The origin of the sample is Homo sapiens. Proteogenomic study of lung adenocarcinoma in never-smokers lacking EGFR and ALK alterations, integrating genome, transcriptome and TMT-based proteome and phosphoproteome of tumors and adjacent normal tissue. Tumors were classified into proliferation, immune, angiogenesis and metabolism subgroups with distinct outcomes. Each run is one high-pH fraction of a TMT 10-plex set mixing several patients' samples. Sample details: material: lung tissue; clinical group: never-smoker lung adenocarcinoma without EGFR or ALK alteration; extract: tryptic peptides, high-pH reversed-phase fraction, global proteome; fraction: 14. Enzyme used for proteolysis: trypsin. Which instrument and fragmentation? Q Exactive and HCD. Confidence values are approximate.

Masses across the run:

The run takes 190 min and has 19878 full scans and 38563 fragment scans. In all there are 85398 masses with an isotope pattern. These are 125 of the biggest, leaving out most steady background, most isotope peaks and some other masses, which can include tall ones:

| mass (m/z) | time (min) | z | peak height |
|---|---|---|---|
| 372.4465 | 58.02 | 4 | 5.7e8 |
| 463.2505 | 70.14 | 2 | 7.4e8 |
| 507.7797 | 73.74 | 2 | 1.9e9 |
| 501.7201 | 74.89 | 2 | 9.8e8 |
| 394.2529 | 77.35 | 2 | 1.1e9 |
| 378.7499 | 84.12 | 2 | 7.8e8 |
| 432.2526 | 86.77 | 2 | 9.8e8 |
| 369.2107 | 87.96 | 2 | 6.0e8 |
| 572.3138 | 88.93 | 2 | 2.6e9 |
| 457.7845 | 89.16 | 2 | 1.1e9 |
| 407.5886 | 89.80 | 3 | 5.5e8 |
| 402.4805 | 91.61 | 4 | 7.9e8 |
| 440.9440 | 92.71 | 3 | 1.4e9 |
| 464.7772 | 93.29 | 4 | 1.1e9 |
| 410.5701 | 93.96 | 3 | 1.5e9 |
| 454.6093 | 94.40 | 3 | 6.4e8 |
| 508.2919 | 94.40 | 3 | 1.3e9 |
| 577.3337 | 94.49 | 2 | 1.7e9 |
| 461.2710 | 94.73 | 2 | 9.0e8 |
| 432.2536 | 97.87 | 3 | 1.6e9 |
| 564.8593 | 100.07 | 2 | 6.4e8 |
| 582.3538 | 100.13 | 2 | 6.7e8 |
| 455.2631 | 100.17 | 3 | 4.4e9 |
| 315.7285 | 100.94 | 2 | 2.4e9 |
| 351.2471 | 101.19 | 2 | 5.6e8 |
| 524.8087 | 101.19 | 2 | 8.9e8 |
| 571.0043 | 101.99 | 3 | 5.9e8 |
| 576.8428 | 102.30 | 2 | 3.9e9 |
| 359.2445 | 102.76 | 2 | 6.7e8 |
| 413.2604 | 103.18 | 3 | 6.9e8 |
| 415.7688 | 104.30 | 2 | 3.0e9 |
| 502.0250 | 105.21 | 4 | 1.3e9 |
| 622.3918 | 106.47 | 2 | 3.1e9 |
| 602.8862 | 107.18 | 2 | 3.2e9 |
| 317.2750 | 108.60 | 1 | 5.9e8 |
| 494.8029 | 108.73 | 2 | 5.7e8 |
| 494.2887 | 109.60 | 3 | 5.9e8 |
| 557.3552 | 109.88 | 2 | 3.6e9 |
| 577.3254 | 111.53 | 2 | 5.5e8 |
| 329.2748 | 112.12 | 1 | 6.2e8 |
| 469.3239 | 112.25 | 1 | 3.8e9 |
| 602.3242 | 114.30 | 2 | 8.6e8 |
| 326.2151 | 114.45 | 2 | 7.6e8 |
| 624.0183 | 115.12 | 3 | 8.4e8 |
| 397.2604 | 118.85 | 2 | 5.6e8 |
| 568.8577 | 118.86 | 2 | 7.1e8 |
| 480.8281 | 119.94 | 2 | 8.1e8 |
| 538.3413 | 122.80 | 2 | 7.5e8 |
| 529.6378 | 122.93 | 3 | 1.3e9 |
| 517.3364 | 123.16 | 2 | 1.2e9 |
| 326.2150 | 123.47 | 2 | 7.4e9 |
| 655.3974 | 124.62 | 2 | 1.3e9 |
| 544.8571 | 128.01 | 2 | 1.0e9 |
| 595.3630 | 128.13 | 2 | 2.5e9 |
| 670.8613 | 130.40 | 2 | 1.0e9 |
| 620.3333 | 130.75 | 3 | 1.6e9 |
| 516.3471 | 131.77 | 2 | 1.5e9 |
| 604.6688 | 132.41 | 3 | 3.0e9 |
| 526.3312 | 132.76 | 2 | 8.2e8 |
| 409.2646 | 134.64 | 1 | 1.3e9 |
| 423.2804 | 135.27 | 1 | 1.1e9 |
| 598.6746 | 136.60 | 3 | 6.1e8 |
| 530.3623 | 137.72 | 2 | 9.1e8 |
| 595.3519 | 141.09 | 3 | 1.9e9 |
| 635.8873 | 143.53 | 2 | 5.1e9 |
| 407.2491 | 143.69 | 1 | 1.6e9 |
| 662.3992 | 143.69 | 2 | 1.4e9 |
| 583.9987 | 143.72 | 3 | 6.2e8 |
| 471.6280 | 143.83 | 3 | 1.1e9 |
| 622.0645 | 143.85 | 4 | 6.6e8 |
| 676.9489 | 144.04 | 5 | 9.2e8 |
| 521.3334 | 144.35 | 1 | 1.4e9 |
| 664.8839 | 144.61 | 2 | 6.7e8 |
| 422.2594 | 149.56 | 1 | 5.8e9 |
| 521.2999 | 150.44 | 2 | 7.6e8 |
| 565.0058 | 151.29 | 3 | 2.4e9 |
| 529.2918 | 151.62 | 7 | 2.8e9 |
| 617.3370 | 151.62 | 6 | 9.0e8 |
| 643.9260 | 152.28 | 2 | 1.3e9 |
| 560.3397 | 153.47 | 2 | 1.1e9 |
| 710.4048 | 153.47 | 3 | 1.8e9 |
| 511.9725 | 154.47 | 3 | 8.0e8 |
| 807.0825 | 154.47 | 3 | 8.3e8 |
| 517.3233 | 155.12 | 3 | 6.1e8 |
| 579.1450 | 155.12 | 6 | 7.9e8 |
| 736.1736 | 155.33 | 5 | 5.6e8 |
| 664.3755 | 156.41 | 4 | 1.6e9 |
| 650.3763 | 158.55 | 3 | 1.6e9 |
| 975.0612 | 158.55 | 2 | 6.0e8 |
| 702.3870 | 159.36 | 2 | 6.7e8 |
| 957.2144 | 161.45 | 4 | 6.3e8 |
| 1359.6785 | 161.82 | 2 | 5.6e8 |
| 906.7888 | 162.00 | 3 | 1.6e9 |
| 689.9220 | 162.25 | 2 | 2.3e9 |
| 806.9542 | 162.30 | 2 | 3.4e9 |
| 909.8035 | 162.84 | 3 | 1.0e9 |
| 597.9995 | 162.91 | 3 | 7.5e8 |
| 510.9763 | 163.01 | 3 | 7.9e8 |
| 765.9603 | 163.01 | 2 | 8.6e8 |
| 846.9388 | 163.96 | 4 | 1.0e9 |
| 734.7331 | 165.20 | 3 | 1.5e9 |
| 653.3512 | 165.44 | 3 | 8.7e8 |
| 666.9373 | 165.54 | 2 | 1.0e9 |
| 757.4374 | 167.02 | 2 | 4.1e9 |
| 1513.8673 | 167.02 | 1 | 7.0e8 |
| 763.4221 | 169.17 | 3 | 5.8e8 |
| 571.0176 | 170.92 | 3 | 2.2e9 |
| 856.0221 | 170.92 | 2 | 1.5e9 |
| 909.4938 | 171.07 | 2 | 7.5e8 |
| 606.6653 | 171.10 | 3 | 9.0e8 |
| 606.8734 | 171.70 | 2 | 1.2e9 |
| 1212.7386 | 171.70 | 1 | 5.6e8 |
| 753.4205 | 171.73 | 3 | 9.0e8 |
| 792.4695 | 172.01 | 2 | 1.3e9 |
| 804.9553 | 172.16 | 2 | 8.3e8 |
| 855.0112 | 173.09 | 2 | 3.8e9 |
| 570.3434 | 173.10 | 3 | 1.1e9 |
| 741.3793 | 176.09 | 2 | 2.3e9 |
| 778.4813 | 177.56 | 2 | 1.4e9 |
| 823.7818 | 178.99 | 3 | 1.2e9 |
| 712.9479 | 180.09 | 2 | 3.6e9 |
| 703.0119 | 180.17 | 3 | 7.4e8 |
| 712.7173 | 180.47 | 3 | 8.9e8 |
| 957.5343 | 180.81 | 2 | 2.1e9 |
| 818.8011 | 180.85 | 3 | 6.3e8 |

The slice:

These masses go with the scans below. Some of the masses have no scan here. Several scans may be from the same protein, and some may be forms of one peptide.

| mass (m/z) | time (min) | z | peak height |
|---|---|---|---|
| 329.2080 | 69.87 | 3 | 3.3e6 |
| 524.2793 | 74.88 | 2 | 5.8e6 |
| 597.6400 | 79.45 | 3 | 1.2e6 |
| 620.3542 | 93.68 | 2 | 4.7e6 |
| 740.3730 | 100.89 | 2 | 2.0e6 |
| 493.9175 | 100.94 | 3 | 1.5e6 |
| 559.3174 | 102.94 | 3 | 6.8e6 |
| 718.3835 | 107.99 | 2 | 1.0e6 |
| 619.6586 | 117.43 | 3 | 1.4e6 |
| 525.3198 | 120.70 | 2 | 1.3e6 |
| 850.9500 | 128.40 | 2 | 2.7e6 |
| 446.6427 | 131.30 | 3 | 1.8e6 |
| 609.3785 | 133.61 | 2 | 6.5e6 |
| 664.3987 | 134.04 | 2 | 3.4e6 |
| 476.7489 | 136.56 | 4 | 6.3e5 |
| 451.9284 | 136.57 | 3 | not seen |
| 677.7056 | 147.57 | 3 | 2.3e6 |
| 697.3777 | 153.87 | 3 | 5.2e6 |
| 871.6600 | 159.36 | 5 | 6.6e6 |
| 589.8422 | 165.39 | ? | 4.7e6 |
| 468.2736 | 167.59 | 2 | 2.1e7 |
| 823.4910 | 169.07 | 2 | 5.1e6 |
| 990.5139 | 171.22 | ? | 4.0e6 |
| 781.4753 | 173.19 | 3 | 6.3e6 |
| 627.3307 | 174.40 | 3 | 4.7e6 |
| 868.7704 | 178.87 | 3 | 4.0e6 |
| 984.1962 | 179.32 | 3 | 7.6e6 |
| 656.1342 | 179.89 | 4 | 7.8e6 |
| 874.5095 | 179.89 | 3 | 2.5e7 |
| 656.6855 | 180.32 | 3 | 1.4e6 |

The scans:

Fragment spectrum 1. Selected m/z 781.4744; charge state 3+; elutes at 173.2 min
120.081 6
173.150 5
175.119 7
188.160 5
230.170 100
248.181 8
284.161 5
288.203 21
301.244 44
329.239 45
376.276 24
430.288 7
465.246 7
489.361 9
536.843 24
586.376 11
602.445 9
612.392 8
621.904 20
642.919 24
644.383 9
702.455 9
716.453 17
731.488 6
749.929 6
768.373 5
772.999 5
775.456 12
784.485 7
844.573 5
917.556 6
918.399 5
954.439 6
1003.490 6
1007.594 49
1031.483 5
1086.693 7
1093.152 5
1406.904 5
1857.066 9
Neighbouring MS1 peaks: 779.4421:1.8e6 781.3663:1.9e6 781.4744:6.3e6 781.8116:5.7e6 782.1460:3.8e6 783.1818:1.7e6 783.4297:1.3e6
Likeliest peptide: [+229.1629]-VPSVYPLDRLEIELLK[+229.1629] (prob. 0.99)
From: Vascular cell adhesion protein 1 (VCAM1, P19320)
Fragment ions:
mz,ion
376.28,y1
489.36,y2
602.45,y3
731.49,y4
844.57,y5
1086.69,y7
621.90,y8 2+
784.49,y11 2+
1007.59,y15 2+
329.24,b1
612.39,b4
775.46,b5
749.93,b11 2+
301.24,a1
284.16,int(PSV)
230.17,whole tag

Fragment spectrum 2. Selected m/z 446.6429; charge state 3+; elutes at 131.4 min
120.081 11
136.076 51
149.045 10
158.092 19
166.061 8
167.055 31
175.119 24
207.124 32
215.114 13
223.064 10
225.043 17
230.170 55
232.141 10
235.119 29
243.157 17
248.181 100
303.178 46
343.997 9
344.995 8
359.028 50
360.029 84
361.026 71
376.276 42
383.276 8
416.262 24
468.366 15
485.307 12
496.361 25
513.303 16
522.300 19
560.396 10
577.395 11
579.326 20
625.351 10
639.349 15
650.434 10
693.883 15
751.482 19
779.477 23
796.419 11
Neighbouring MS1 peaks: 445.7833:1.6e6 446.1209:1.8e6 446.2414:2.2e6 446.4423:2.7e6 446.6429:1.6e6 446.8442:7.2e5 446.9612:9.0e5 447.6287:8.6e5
Likeliest peptide: no confident match

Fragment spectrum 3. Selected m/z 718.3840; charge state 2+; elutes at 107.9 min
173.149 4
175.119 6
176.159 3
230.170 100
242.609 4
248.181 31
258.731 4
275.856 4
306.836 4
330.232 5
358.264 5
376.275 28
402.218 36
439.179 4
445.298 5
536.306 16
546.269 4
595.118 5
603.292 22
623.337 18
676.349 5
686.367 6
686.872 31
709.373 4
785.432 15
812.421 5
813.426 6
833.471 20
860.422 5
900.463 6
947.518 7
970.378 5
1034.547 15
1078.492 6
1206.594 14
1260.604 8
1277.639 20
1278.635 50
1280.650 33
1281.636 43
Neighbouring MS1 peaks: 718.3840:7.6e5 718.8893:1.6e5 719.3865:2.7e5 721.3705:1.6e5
Likeliest peptide: [+229.1629]-GDSGGPLSC[+57.0215]K[+229.1629] (prob. 0.99)
From: Coagulation factor XI (F11, P03951)
Fragment ions:
mz,ion
376.28,y1
536.31,y2
623.34,y3
833.47,y5
947.52,y7
1034.55,y8
402.22,b2
546.27,b4
603.29,b5
813.43,b7
900.46,b8
358.26,y1-H2O
785.43,a7
709.37,prec-H2O 2+
230.17,whole tag

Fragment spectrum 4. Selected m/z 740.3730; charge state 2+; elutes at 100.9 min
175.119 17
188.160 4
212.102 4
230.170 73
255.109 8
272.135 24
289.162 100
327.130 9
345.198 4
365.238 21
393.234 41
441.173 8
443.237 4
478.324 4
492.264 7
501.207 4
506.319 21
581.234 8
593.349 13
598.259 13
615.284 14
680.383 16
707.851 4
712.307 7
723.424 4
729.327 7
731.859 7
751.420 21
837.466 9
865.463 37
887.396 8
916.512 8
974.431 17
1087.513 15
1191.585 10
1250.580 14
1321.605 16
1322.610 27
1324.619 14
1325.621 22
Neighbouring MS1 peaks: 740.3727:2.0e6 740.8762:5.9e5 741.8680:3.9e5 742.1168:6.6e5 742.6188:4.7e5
Likeliest peptide: [+229.1629]-YLSSANPNDNR (prob. 0.99)
From: Rho-associated protein kinase 1 (ROCK1, Q13464)
Fragment ions:
mz,ion
175.12,y1
289.16,y2
615.28,y5
729.33,y6
887.40,y8
974.43,y9
1087.51,y10
393.23,b1
506.32,b2
593.35,b3
680.38,b4
751.42,b5
865.46,b6
1191.59,b9
272.14,y2-NH3
501.21,y4-NH3
598.26,y5-NH3
712.31,y6-NH3
365.24,a1
478.32,a2
723.42,a5
837.47,a6
731.86,prec-NH3 2+
212.10,int(NP)
327.13,int(PND)
441.17,int(NPND)
230.17,whole tag

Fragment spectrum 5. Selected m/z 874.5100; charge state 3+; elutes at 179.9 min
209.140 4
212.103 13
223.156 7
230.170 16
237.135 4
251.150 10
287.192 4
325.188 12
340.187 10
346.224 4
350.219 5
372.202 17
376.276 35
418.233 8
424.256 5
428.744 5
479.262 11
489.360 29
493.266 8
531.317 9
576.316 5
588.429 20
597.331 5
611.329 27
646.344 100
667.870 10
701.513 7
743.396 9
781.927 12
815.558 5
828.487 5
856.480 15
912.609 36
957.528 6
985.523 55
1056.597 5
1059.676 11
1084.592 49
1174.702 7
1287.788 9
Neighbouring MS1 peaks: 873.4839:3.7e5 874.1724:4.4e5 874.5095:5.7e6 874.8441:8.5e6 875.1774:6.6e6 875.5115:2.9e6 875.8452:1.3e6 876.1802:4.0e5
Likeliest peptide: [+229.1629]-GMLDPLEVHLLDFPNIVIK[+229.1629] (prob. 0.99)
From: Pre-mRNA-processing-splicing factor 8 (PRPF8, Q6P2Q9)
Fragment ions:
mz,ion
376.28,y1
489.36,y2
588.43,y3
701.51,y4
815.56,y5
912.61,y6
1059.68,y7
1174.70,y8
1287.79,y9
287.19,b1
418.23,b2
531.32,b3
646.34,b4
743.40,b5
856.48,b6
985.52,b7
1084.59,b8
611.33,b9 2+
667.87,b10 2+
781.93,b12 2+
828.49,a6
957.53,a7
1056.60,a8
209.14,int(VH-CO)
212.10,int(PN)
223.16,int(HL-CO)
237.14,int(VH)
251.15,int(HL)
325.19,int(PNI)
340.19,int(PLE)
350.22,int(VHL)
424.26,int(PNIV)
479.26,int(LEVH)
576.32,int(PLEVH)
230.17,whole tag

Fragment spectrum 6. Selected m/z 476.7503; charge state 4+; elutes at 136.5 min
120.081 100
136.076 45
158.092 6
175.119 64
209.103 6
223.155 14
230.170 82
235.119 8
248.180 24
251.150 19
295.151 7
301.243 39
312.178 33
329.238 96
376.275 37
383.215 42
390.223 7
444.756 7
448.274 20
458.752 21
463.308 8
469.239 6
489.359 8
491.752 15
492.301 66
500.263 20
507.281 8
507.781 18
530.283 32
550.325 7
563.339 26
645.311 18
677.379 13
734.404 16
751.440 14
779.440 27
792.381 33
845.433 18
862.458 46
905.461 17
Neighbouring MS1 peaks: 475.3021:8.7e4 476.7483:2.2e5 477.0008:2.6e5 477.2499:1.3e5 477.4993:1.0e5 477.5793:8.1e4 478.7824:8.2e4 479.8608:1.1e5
Likeliest peptide: [+229.1629]-VYANGQHLFDFAHR (prob. 0.99)
From: Galectin-4 (LGALS4, P56470)
Fragment ions:
mz,ion
175.12,y1
312.18,y2
383.22,y3
530.28,y4
645.31,y5
792.38,y6
905.46,y7
329.24,b1
492.30,b2
563.34,b3
677.38,b4
734.40,b5
862.46,b6
500.26,b7 2+
158.09,y1-NH3
295.15,y2-NH3
845.43,b6-NH3
491.75,b7-NH3 2+
301.24,a1
209.10,int(AH)
223.16,int(HL-CO)
251.15,int(HL)
120.08,immonium F
136.08,immonium Y
230.17,whole tag

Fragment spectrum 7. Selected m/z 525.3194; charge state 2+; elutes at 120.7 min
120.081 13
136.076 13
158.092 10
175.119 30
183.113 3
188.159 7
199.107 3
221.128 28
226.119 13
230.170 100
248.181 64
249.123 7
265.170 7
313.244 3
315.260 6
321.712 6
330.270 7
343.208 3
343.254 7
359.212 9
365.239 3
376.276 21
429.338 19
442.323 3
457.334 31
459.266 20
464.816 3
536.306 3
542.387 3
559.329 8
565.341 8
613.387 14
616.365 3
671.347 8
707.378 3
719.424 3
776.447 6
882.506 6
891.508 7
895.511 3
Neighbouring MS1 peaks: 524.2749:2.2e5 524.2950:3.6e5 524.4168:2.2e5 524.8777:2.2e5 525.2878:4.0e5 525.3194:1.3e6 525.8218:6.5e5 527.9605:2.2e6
Likeliest peptide: [+229.1629]-LVGNYVR (prob. 0.75)
From: Son of sevenless homolog 1 (SOS1, Q07889), if the peptide is right
Fragment ions:
mz,ion
175.12,y1
707.38,y6
343.25,b1
442.32,b2
613.39,b4
776.45,b5
158.09,y1-NH3
315.26,a1
136.08,immonium Y
230.17,whole tag

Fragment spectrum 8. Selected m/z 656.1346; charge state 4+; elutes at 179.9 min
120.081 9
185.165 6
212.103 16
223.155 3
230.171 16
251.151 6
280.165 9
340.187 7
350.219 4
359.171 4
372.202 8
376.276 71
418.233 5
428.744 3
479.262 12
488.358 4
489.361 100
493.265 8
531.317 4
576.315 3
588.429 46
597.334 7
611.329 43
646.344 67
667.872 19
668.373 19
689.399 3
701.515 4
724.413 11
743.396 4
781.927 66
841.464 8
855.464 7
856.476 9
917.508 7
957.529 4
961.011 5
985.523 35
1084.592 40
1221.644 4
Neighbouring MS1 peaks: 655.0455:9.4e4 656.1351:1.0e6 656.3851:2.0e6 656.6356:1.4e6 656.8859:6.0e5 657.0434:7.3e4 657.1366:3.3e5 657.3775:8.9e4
The same neutral mass as scan 5, in a different charge state and at about the same time. The peaks in common include that scan's b8, b9 2+, b10 2+, b12 2+, y1, y2, y3 and y4.
Likeliest peptide: [+229.1629]-GMLDPLEVHLLDFPNIVIK[+229.1629] (prob. 0.99)
From: Pre-mRNA-processing-splicing factor 8 (PRPF8, Q6P2Q9)
Fragment ions:
mz,ion
376.28,y1
489.36,y2
588.43,y3
701.52,y4
418.23,b2
531.32,b3
646.34,b4
743.40,b5
856.48,b6
985.52,b7
1084.59,b8
1221.64,b9
611.33,b9 2+
667.87,b10 2+
724.41,b11 2+
781.93,b12 2+
855.46,b13 2+
961.01,b15 2+
957.53,a7
212.10,int(PN)
223.16,int(HL-CO)
251.15,int(HL)
340.19,int(PLE)
350.22,int(VHL)
359.17,int(FPN)
479.26,int(LEVH)
576.32,int(PLEVH)
689.40,int(PLEVHL)
120.08,immonium F
230.17,whole tag
668.37,b10 2+ isotope

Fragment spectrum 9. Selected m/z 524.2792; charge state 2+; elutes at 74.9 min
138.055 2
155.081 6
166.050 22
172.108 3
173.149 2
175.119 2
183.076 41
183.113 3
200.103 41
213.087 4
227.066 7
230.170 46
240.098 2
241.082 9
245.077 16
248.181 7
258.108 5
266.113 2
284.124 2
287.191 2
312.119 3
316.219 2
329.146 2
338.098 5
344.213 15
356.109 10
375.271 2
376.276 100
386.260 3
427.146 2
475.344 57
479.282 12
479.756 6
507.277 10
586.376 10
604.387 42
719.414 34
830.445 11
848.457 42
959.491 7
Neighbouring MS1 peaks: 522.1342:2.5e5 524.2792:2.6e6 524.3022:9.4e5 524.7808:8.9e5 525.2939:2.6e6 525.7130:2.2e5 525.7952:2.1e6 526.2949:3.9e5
Likeliest peptide: AQEDEVK[+229.1629] (prob. 0.99)
From: Sec1 family domain-containing protein 1 (SCFD1, Q8WVM8)
Fragment ions:
mz,ion
376.28,y1
475.34,y2
604.39,y3
719.41,y4
848.46,y5
200.10,b2
329.15,b3
586.38,y3-H2O
830.45,y5-H2O
959.49,y6-NH3
479.76,y6-H2O 2+
183.08,b2-NH3
312.12,b3-NH3
427.15,b4-NH3
172.11,a2
227.07,int(ED-H2O)
240.10,int(QE-H2O)
245.08,int(ED)
258.11,int(QE)
230.17,whole tag

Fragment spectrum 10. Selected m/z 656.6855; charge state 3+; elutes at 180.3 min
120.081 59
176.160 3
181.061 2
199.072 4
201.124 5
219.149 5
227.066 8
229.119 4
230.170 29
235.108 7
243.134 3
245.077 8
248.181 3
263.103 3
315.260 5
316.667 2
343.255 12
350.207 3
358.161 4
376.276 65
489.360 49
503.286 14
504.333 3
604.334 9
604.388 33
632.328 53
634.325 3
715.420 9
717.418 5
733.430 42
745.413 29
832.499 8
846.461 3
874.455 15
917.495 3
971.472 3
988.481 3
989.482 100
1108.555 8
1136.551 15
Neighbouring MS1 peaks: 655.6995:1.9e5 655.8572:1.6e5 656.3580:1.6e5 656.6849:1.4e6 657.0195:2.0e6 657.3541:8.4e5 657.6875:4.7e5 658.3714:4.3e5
Likeliest peptide: [+229.1629]-LC[+57.0215]ELEDFVEDLK[+229.1629] (prob. 0.99)
From: Sickle tail protein homolog (KIAA1217, Q5T5P2)
Fragment ions:
mz,ion
376.28,y1
489.36,y2
604.39,y3
733.43,y4
832.50,y5
343.26,b1
503.29,b2
632.33,b3
745.41,b4
874.46,b5
989.48,b6
1136.55,b7
715.42,y4-H2O
971.47,b6-H2O
315.26,a1
604.33,a3
717.42,a4
846.46,a5
1108.56,a7
201.12,int(VE-CO)
227.07,int(ED-H2O)
229.12,int(VE)
235.11,int(DF-CO)
243.13,int(EL)
245.08,int(ED)
263.10,int(DF)
358.16,int(LED)
120.08,immonium F
230.17,whole tag

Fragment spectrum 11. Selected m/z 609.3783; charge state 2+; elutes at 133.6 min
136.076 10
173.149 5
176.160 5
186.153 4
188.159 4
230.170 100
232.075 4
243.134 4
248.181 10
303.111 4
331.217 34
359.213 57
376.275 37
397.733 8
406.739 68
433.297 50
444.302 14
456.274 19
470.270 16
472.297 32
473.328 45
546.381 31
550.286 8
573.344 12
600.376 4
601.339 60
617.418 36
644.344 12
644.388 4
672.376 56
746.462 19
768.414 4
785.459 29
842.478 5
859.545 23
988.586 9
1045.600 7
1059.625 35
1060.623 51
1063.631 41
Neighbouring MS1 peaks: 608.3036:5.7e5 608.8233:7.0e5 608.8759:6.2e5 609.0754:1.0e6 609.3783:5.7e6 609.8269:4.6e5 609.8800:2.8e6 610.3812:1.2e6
Likeliest peptide: [+229.1629]-ELEALGK[+229.1629] (prob. 0.99)
From: THO complex subunit 7 (THOC7, Q6I9Y2)
Fragment ions:
mz,ion
376.28,y1
433.30,y2
546.38,y3
617.42,y4
746.46,y5
859.55,y6
359.21,b1
472.30,b2
601.34,b3
672.38,b4
785.46,b5
842.48,b6
331.22,a1
444.30,a2
573.34,a3
600.38,prec-H2O 2+
243.13,int(LE)
230.17,whole tag

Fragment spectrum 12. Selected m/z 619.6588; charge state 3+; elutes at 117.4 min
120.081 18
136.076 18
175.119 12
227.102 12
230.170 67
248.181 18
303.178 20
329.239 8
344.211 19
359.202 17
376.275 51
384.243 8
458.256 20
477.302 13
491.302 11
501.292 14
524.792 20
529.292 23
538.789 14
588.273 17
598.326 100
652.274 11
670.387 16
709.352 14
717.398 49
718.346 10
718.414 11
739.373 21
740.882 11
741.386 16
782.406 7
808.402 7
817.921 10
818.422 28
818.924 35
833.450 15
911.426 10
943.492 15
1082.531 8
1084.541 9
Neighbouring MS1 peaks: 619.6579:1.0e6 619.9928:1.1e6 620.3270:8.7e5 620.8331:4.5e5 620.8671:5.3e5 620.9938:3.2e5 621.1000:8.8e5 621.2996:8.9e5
Likeliest peptide: [+229.1629]-M[+15.9949]AFRYPEPEDK[+229.1629] (prob. 0.99)
From: NAD-dependent malic enzyme, mitochondrial (ME2, P23368)
Fragment ions:
mz,ion
376.28,y1
491.30,y2
717.40,y4
359.20,y4 2+
943.49,y6
740.88,y10 2+
384.24,b2-CH4SO
598.33,prec-CH4SO 3+
120.08,immonium F
136.08,immonium Y
230.17,whole tag
741.39,y10 2+ isotope

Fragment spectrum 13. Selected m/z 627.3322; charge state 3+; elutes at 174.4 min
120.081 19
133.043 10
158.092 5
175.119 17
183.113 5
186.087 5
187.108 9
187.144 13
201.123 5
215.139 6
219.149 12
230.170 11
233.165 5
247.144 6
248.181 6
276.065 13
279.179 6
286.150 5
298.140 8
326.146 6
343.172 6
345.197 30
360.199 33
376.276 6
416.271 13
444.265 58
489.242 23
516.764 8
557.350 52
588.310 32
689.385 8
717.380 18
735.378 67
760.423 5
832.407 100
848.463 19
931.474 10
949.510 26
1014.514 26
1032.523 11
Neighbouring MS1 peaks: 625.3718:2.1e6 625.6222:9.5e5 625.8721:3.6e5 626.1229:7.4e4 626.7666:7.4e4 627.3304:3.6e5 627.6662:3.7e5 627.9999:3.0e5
Likeliest peptide: [+229.1629]-DVLC[+57.0215]DVTIFVEGQR (prob. 0.99)
From: Transcription regulator protein BACH1 (BACH1, O14867)
Fragment ions:
mz,ion
175.12,y1
360.20,y3
489.24,y4
588.31,y5
735.38,y6
848.46,y7
949.51,y8
345.20,b1
444.27,b2
557.35,b3
717.38,b4
832.41,b5
931.47,b6
1032.52,b7
158.09,y1-NH3
286.15,y2-NH3
343.17,y3-NH3
1014.51,b7-H2O
416.27,a2
689.39,a4
183.11,int(VT-H2O)
186.09,int(GQ)
187.14,int(TI-CO)
201.12,int(VT)
215.14,int(TI)
219.15,int(FV-CO)
247.14,int(FV)
276.07,int(C[+57.0215]D)
120.08,immonium F
133.04,immonium C(cam)
230.17,whole tag

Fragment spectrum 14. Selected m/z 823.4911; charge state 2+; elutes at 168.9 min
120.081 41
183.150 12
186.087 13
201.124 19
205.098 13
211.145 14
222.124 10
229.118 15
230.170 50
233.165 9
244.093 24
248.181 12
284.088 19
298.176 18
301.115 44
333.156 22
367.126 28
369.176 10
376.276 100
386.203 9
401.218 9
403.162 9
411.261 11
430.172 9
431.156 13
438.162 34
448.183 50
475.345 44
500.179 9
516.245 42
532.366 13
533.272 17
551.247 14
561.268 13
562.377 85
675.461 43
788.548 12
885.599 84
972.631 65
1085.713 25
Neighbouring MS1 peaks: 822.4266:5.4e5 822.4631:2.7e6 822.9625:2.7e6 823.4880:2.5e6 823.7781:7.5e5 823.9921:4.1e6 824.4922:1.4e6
Likeliest peptide: FGQDIISPLLSVK[+229.1629] (prob. 0.99)
From: Sec1 family domain-containing protein 1 (SCFD1, Q8WVM8)
Fragment ions:
mz,ion
376.28,y1
475.35,y2
562.38,y3
675.46,y4
788.55,y5
885.60,y6
972.63,y7
1085.71,y8
205.10,b2
333.16,b3
448.18,b4
561.27,b5
430.17,b4-H2O
431.16,b4-NH3
533.27,a5
183.15,int(PL-CO)
186.09,int(GQ)
201.12,int(IS)
211.15,int(PL)
229.12,int(DI)
244.09,int(QD)
298.18,int(ISP)
301.12,int(GQD)
411.26,int(IISP)
120.08,immonium F
230.17,whole tag

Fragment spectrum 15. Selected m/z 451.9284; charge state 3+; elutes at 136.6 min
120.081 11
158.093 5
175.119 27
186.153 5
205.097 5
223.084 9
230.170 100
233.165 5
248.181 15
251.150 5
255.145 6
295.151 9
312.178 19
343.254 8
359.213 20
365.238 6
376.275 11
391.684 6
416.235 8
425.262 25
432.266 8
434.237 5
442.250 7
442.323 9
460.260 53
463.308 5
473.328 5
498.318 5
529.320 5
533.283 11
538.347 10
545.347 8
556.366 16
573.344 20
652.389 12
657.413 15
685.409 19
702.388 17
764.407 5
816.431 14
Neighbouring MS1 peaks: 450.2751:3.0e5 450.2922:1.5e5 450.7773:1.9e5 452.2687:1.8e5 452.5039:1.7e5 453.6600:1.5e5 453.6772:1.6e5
Likeliest peptide: [+229.1629]-ETIENLLHR (prob. 0.99)
From: Zinc finger and BTB domain-containing protein 40 (ZBTB40, Q9NUA8)
Fragment ions:
mz,ion
175.12,y1
312.18,y2
425.26,y3
538.35,y4
652.39,y5
359.21,b1
460.26,b2
573.34,b3
702.39,b4
816.43,b5
158.09,y1-NH3
295.15,y2-NH3
764.41,y6-NH3
442.25,b2-H2O
432.27,a2
545.35,a3
251.15,int(LH)
230.17,whole tag

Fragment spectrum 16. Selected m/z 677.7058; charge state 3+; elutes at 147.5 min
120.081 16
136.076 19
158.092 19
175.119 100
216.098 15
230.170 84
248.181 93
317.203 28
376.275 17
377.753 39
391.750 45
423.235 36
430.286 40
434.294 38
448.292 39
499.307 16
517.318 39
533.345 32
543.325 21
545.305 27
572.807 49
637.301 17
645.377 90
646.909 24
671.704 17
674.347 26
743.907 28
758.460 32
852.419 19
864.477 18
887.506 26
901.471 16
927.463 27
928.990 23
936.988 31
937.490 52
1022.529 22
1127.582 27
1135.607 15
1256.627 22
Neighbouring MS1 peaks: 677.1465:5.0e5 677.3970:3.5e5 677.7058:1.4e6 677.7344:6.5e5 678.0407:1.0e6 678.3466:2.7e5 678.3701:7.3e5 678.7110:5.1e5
Likeliest peptide: [+229.1629]-SISQLESLNRELQER (prob. 0.99)
From: Rho-associated protein kinase 1 (ROCK1, Q13464)
Fragment ions:
mz,ion
175.12,y1
545.31,y4
674.35,y5
572.81,y9 2+
317.20,b1
430.29,b2
517.32,b3
645.38,b4
758.46,b5
887.51,b6
743.91,b11 2+
864.48,b13 2+
158.09,y1-NH3
927.46,y7-NH3
1127.58,y9-NH3
1256.63,y10-NH3
499.31,b3-H2O
671.70,prec-H2O 3+
216.10,int(SQ)
230.17,whole tag

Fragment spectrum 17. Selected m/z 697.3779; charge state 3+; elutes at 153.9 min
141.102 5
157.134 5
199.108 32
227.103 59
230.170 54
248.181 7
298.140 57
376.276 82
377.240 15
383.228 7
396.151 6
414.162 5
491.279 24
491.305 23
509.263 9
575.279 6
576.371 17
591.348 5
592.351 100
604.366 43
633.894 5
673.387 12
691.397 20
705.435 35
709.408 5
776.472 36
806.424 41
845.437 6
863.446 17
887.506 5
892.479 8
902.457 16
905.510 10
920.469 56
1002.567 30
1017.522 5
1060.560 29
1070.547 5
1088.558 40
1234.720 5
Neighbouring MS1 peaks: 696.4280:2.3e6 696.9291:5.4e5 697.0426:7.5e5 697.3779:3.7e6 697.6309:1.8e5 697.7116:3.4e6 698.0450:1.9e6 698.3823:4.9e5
Likeliest peptide: [+229.1629]-FNISN[+0.9840]GGPAPEAITDK[+229.1629] (prob. 0.99)
From: Phosphoglucomutase-1 (PGM1, P36871)
Fragment ions:
mz,ion
376.28,y1
491.31,y2
592.35,y3
705.44,y4
776.47,y5
905.51,y6
1002.57,y7
377.24,b1
491.28,b2
604.37,b3
691.40,b4
806.42,b5
863.45,b6
920.47,b7
1017.52,b8
1088.56,b9
887.51,y6-H2O
673.39,b4-H2O
845.44,b6-H2O
902.46,b7-H2O
1070.55,b9-H2O
576.37,a3
892.48,a7
1060.56,a9
199.11,int(PE-CO)
227.10,int(PE)
298.14,int(APE)
230.17,whole tag

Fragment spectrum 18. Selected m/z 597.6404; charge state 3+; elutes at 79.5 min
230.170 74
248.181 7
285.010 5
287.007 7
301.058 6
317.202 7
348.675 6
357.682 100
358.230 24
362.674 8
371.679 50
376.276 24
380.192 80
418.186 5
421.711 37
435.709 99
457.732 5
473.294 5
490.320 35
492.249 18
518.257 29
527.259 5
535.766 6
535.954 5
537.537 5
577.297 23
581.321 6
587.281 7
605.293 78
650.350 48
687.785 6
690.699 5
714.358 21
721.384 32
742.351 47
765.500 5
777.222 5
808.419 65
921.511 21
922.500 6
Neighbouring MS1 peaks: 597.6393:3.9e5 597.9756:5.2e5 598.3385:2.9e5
Likeliest peptide: [+229.1629]-QC[+57.0215]SHQISAC[+57.0215]NK[+229.1629] (prob. 0.99)
From: Coagulation factor XI (F11, P03951)
Fragment ions:
mz,ion
376.28,y1
490.32,y2
650.35,y3
721.38,y4
808.42,y5
921.51,y6
358.23,b1
518.26,b2
605.29,b3
742.35,b4
371.68,b4 2+
435.71,b5 2+
492.25,b6 2+
535.77,b7 2+
473.29,y2-NH3
587.28,b3-H2O
362.67,b4-H2O 2+
527.26,b7-NH3 2+
577.30,a3
714.36,a4
230.17,whole tag

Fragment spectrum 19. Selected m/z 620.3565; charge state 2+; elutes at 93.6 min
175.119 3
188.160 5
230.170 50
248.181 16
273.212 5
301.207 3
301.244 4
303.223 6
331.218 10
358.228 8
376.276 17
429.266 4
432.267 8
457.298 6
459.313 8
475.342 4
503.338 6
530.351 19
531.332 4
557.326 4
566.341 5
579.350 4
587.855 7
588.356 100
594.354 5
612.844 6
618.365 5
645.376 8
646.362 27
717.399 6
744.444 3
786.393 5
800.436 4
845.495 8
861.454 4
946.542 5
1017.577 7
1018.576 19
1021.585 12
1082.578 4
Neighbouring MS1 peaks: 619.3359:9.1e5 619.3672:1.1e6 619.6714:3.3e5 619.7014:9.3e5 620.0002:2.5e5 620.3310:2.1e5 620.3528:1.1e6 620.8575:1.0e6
Likeliest peptide: [+229.1629]-TTVDAM[+15.9949]K[+229.1629] (prob. 0.99)
From: Charged multivesicular body protein 5 (CHMP5, Q9NZZ3)
Fragment ions:
mz,ion
376.28,y1
594.35,y3
331.22,b1
432.27,b2
531.33,b3
646.36,b4
717.40,b5
459.31,y2-CH4SO
530.35,y3-CH4SO
645.38,y4-CH4SO
744.44,y5-CH4SO
845.50,y6-CH4SO
800.44,b6-CH4SO
303.22,a1
503.34,a3
618.37,a4
588.36,prec-CH4SO 2+
230.17,whole tag

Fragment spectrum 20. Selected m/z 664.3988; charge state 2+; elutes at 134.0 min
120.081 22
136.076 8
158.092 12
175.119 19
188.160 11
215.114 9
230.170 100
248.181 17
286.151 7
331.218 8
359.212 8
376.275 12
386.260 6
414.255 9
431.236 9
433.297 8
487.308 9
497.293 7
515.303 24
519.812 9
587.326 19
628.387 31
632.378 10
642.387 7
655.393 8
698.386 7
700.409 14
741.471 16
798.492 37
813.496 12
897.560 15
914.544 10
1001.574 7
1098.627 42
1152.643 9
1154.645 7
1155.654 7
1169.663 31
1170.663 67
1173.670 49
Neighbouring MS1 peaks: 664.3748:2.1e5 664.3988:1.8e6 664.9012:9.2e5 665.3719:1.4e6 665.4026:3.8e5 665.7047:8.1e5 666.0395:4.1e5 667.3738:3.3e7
Likeliest peptide: [+229.1629]-PSTIIGVAGAGR (prob. 0.99)
From: NAD-dependent malic enzyme, mitochondrial (ME2, P23368)
Fragment ions:
mz,ion
175.12,y1
431.24,y5
587.33,y7
700.41,y8
813.50,y9
914.54,y10
1001.57,y11
414.26,b2
515.30,b3
628.39,b4
741.47,b5
798.49,b6
897.56,b7
158.09,y1-NH3
215.11,y2-NH3
286.15,y3-NH3
497.29,b3-H2O
386.26,a2
487.31,a3
655.39,prec-H2O 2+
230.17,whole tag

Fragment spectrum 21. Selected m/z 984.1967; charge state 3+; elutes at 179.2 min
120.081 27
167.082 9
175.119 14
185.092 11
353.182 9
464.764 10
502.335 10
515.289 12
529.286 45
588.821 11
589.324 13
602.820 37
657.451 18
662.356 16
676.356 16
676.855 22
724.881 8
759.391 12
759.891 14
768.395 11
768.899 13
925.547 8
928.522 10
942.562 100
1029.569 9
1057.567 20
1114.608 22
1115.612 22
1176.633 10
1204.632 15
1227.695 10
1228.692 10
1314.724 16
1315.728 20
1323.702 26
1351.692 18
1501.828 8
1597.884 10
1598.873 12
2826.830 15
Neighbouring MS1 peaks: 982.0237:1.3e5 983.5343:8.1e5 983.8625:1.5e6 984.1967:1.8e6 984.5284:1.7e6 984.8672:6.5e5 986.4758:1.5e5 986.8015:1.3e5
Likeliest peptide: [+229.1629]-RQWVEEFFPSVSLGDPTLETLLR as its M+2 isotope (prob. 0.99)
From: Lipase maturation factor 2 (LMF2, Q9BU23)
Fragment ions:
mz,ion
175.12,y1
502.34,y4
942.56,y8
1114.61,y10
1227.70,y11
1314.72,y12
1597.88,y15
928.52,b5
464.76,b5 2+
1057.57,b6
529.29,b6 2+
1204.63,b7
602.82,b7 2+
1351.69,b8
676.36,b8 2+
724.88,b9 2+
768.40,b10 2+
759.39,b10-H2O 2+
759.89,b10-NH3 2+
1029.57,a6
1176.63,a7
1323.70,a8
167.08,int(PS-H2O)
185.09,int(PS)
120.08,immonium F
676.86,b8 2+ isotope
768.90,b10 2+ isotope
1115.61,y10 isotope
1228.69,y11 isotope
1315.73,y12 isotope
1598.87,y15 isotope

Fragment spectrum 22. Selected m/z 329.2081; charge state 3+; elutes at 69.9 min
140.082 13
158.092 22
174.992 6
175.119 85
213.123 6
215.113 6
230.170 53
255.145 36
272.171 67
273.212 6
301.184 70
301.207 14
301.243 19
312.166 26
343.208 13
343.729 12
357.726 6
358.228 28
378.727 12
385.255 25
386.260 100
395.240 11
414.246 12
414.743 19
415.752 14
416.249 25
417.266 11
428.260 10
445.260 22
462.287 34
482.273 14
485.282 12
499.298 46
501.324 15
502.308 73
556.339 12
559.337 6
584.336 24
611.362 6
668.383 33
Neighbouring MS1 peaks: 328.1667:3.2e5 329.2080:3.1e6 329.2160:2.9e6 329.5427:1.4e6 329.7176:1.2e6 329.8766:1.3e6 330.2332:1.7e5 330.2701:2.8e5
Likeliest peptide: [+229.1629]-AGSRLPR (prob. 0.99)
From: Lipase maturation factor 2 (LMF2, Q9BU23)
Fragment ions:
mz,ion
175.12,y1
272.17,y2
385.26,y3
343.21,y6 2+
301.21,b1
358.23,b2
445.26,b3
301.18,b4 2+
357.73,b5 2+
158.09,y1-NH3
255.15,y2-NH3
611.36,y5-NH3
668.38,y6-NH3
584.34,b4-NH3
273.21,a1
417.27,a3
414.25,int(GSRL)
230.17,whole tag

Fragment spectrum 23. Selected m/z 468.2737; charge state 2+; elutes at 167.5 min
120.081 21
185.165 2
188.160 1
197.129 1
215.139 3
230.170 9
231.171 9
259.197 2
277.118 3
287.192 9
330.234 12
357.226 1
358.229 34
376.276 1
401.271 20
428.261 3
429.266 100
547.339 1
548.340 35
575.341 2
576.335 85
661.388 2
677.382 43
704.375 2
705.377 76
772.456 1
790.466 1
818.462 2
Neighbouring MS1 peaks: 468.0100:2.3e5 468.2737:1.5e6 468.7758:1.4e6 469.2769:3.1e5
Likeliest peptide: [+229.1629]-GAAFELV (prob. 0.99)
From: Galectin-4 (LGALS4, P56470)
Fragment ions:
mz,ion
231.17,y2
287.19,b1
358.23,b2
429.27,b3
576.34,b4
705.38,b5
818.46,b6
259.20,a1
330.23,a2
401.27,a3
548.34,a4
677.38,a5
790.47,a6
277.12,int(FE)
120.08,immonium F
230.17,whole tag

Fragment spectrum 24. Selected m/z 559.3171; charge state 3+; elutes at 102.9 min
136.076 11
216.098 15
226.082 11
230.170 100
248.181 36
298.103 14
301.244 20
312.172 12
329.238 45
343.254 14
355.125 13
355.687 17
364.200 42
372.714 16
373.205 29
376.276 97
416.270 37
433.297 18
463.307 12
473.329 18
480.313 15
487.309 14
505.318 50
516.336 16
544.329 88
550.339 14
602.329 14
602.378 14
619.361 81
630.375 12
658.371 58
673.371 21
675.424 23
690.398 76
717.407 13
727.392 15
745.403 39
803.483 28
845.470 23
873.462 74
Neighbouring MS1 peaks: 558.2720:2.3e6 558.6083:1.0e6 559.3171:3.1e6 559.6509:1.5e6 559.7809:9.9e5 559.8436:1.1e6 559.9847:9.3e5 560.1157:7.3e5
Likeliest peptide: [+229.1629]-VSQNSQLANEK[+229.1629] (prob. 0.99)
From: Rho-associated protein kinase 1 (ROCK1, Q13464)
Fragment ions:
mz,ion
376.28,y1
505.32,y2
619.36,y3
690.40,y4
803.48,y5
329.24,b1
416.27,b2
544.33,b3
658.37,b4
745.40,b5
873.46,b6
487.31,y2-H2O
602.33,y3-NH3
673.37,y4-NH3
727.39,b5-H2O
301.24,a1
516.34,a3
630.38,a4
717.41,a5
845.47,a6
216.10,int(SQ)
230.17,whole tag

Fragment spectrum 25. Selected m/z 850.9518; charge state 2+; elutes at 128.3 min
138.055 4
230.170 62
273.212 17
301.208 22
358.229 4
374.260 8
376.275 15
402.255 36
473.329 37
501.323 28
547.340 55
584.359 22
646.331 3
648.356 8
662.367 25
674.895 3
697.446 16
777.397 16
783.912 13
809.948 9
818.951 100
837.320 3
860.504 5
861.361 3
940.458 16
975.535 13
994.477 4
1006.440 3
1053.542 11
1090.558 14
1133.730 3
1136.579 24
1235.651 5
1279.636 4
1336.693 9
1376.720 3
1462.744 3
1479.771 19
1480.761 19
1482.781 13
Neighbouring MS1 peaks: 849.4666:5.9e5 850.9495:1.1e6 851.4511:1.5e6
Likeliest peptide: [+229.1629]-ATVM[+15.9949]LYDDGNK[+229.1629] (prob. 0.99)
From: Vasodilator-stimulated phosphoprotein (VASP, P50552)
Fragment ions:
mz,ion
376.28,y1
547.34,y3
662.37,y4
777.40,y5
940.46,y6
1053.54,y7
301.21,b1
402.26,b2
501.32,b3
648.36,b4
1136.58,y8-CH4SO
1235.65,y9-CH4SO
1336.69,y10-CH4SO
584.36,b4-CH4SO
697.45,b5-CH4SO
860.50,b6-CH4SO
975.54,b7-CH4SO
1090.56,b8-CH4SO
273.21,a1
374.26,a2
473.33,a3
818.95,prec-CH4SO 2+
230.17,whole tag

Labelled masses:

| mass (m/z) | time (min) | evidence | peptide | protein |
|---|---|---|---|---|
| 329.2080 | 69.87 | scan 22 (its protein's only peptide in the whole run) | [+229.1629]-AGSRLPR | LMF2 (rests on one peptide) |
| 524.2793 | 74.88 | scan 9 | AQEDEVK[+229.1629] | SCFD1 |
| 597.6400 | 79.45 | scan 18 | [+229.1629]-QC[+57.0215]SHQISAC[+57.0215]NK[+229.1629] | F11 |
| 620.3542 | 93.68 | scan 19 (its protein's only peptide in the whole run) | [+229.1629]-TTVDAM[+15.9949]K[+229.1629] | CHMP5 (rests on one peptide) |
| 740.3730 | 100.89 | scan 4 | [+229.1629]-YLSSANPNDNR | ROCK1 |
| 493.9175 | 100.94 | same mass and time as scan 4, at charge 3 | [+229.1629]-YLSSANPNDNR | ROCK1 |
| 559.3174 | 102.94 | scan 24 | [+229.1629]-VSQNSQLANEK[+229.1629] | ROCK1 |
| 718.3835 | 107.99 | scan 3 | [+229.1629]-GDSGGPLSC[+57.0215]K[+229.1629] | F11 |
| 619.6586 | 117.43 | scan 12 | [+229.1629]-M[+15.9949]AFRYPEPEDK[+229.1629] | ME2 |
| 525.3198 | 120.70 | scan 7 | [+229.1629]-LVGNYVR (uncertain) | SOS1, if the peptide is right |
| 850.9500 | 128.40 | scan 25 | [+229.1629]-ATVM[+15.9949]LYDDGNK[+229.1629] | VASP |
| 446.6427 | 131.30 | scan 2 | unassigned | - |
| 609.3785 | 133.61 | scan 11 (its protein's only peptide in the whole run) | [+229.1629]-ELEALGK[+229.1629] | THOC7 (rests on one peptide) |
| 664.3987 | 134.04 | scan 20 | [+229.1629]-PSTIIGVAGAGR | ME2 |
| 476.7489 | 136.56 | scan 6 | [+229.1629]-VYANGQHLFDFAHR | LGALS4 |
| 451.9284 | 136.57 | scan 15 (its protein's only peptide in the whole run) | [+229.1629]-ETIENLLHR | ZBTB40 (rests on one peptide) |
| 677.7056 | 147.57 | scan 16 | [+229.1629]-SISQLESLNRELQER | ROCK1 |
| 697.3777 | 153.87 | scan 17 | [+229.1629]-FNISN[+0.9840]GGPAPEAITDK[+229.1629] | PGM1 |
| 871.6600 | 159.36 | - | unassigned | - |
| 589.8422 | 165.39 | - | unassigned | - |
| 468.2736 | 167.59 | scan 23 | [+229.1629]-GAAFELV | LGALS4 |
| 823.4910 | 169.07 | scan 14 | FGQDIISPLLSVK[+229.1629] | SCFD1 |
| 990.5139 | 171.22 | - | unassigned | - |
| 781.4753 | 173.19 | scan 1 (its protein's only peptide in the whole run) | [+229.1629]-VPSVYPLDRLEIELLK[+229.1629] | VCAM1 (rests on one peptide) |
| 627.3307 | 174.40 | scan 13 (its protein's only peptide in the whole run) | [+229.1629]-DVLC[+57.0215]DVTIFVEGQR | BACH1 (rests on one peptide) |
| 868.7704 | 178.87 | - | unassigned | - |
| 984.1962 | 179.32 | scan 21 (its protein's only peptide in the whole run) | [+229.1629]-RQWVEEFFPSVSLGDPTLETLLR as its M+2 isotope | LMF2 (rests on one peptide) |
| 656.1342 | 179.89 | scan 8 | [+229.1629]-GMLDPLEVHLLDFPNIVIK[+229.1629] | PRPF8 |
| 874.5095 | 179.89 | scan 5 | [+229.1629]-GMLDPLEVHLLDFPNIVIK[+229.1629] | PRPF8 |
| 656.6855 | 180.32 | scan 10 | [+229.1629]-LC[+57.0215]ELEDFVEDLK[+229.1629] | KIAA1217 |

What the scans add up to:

- Scans 3 and 18: 2 peptides of Coagulation factor XI (F11, P03951). These scans cover residues 102-112 and 573-582 of its 625 residues.
- Scans 4, 16 and 24: 3 peptides of Rho-associated protein kinase 1 (ROCK1, Q13464). These scans cover residues 405-415, 529-539 and 574-588 of its 1354 residues.
- Scans 6 and 23: 2 peptides of Galectin-4 (LGALS4, P56470). These scans cover residues 98-104 and 287-300 of its 323 residues.
- Scans 9 and 14: 2 peptides of Sec1 family domain-containing protein 1 (SCFD1, Q8WVM8). These scans cover residues 51-63 and 350-356 of its 642 residues.
- Scans 12 and 20: 2 peptides of NAD-dependent malic enzyme, mitochondrial (ME2, P23368). These scans cover residues 386-397 and 539-549 of its 584 residues.
- Scans 21 and 22: 2 peptides of Lipase maturation factor 2 (LMF2, Q9BU23). These scans cover residues 2-8 and 578-600 of its 707 residues.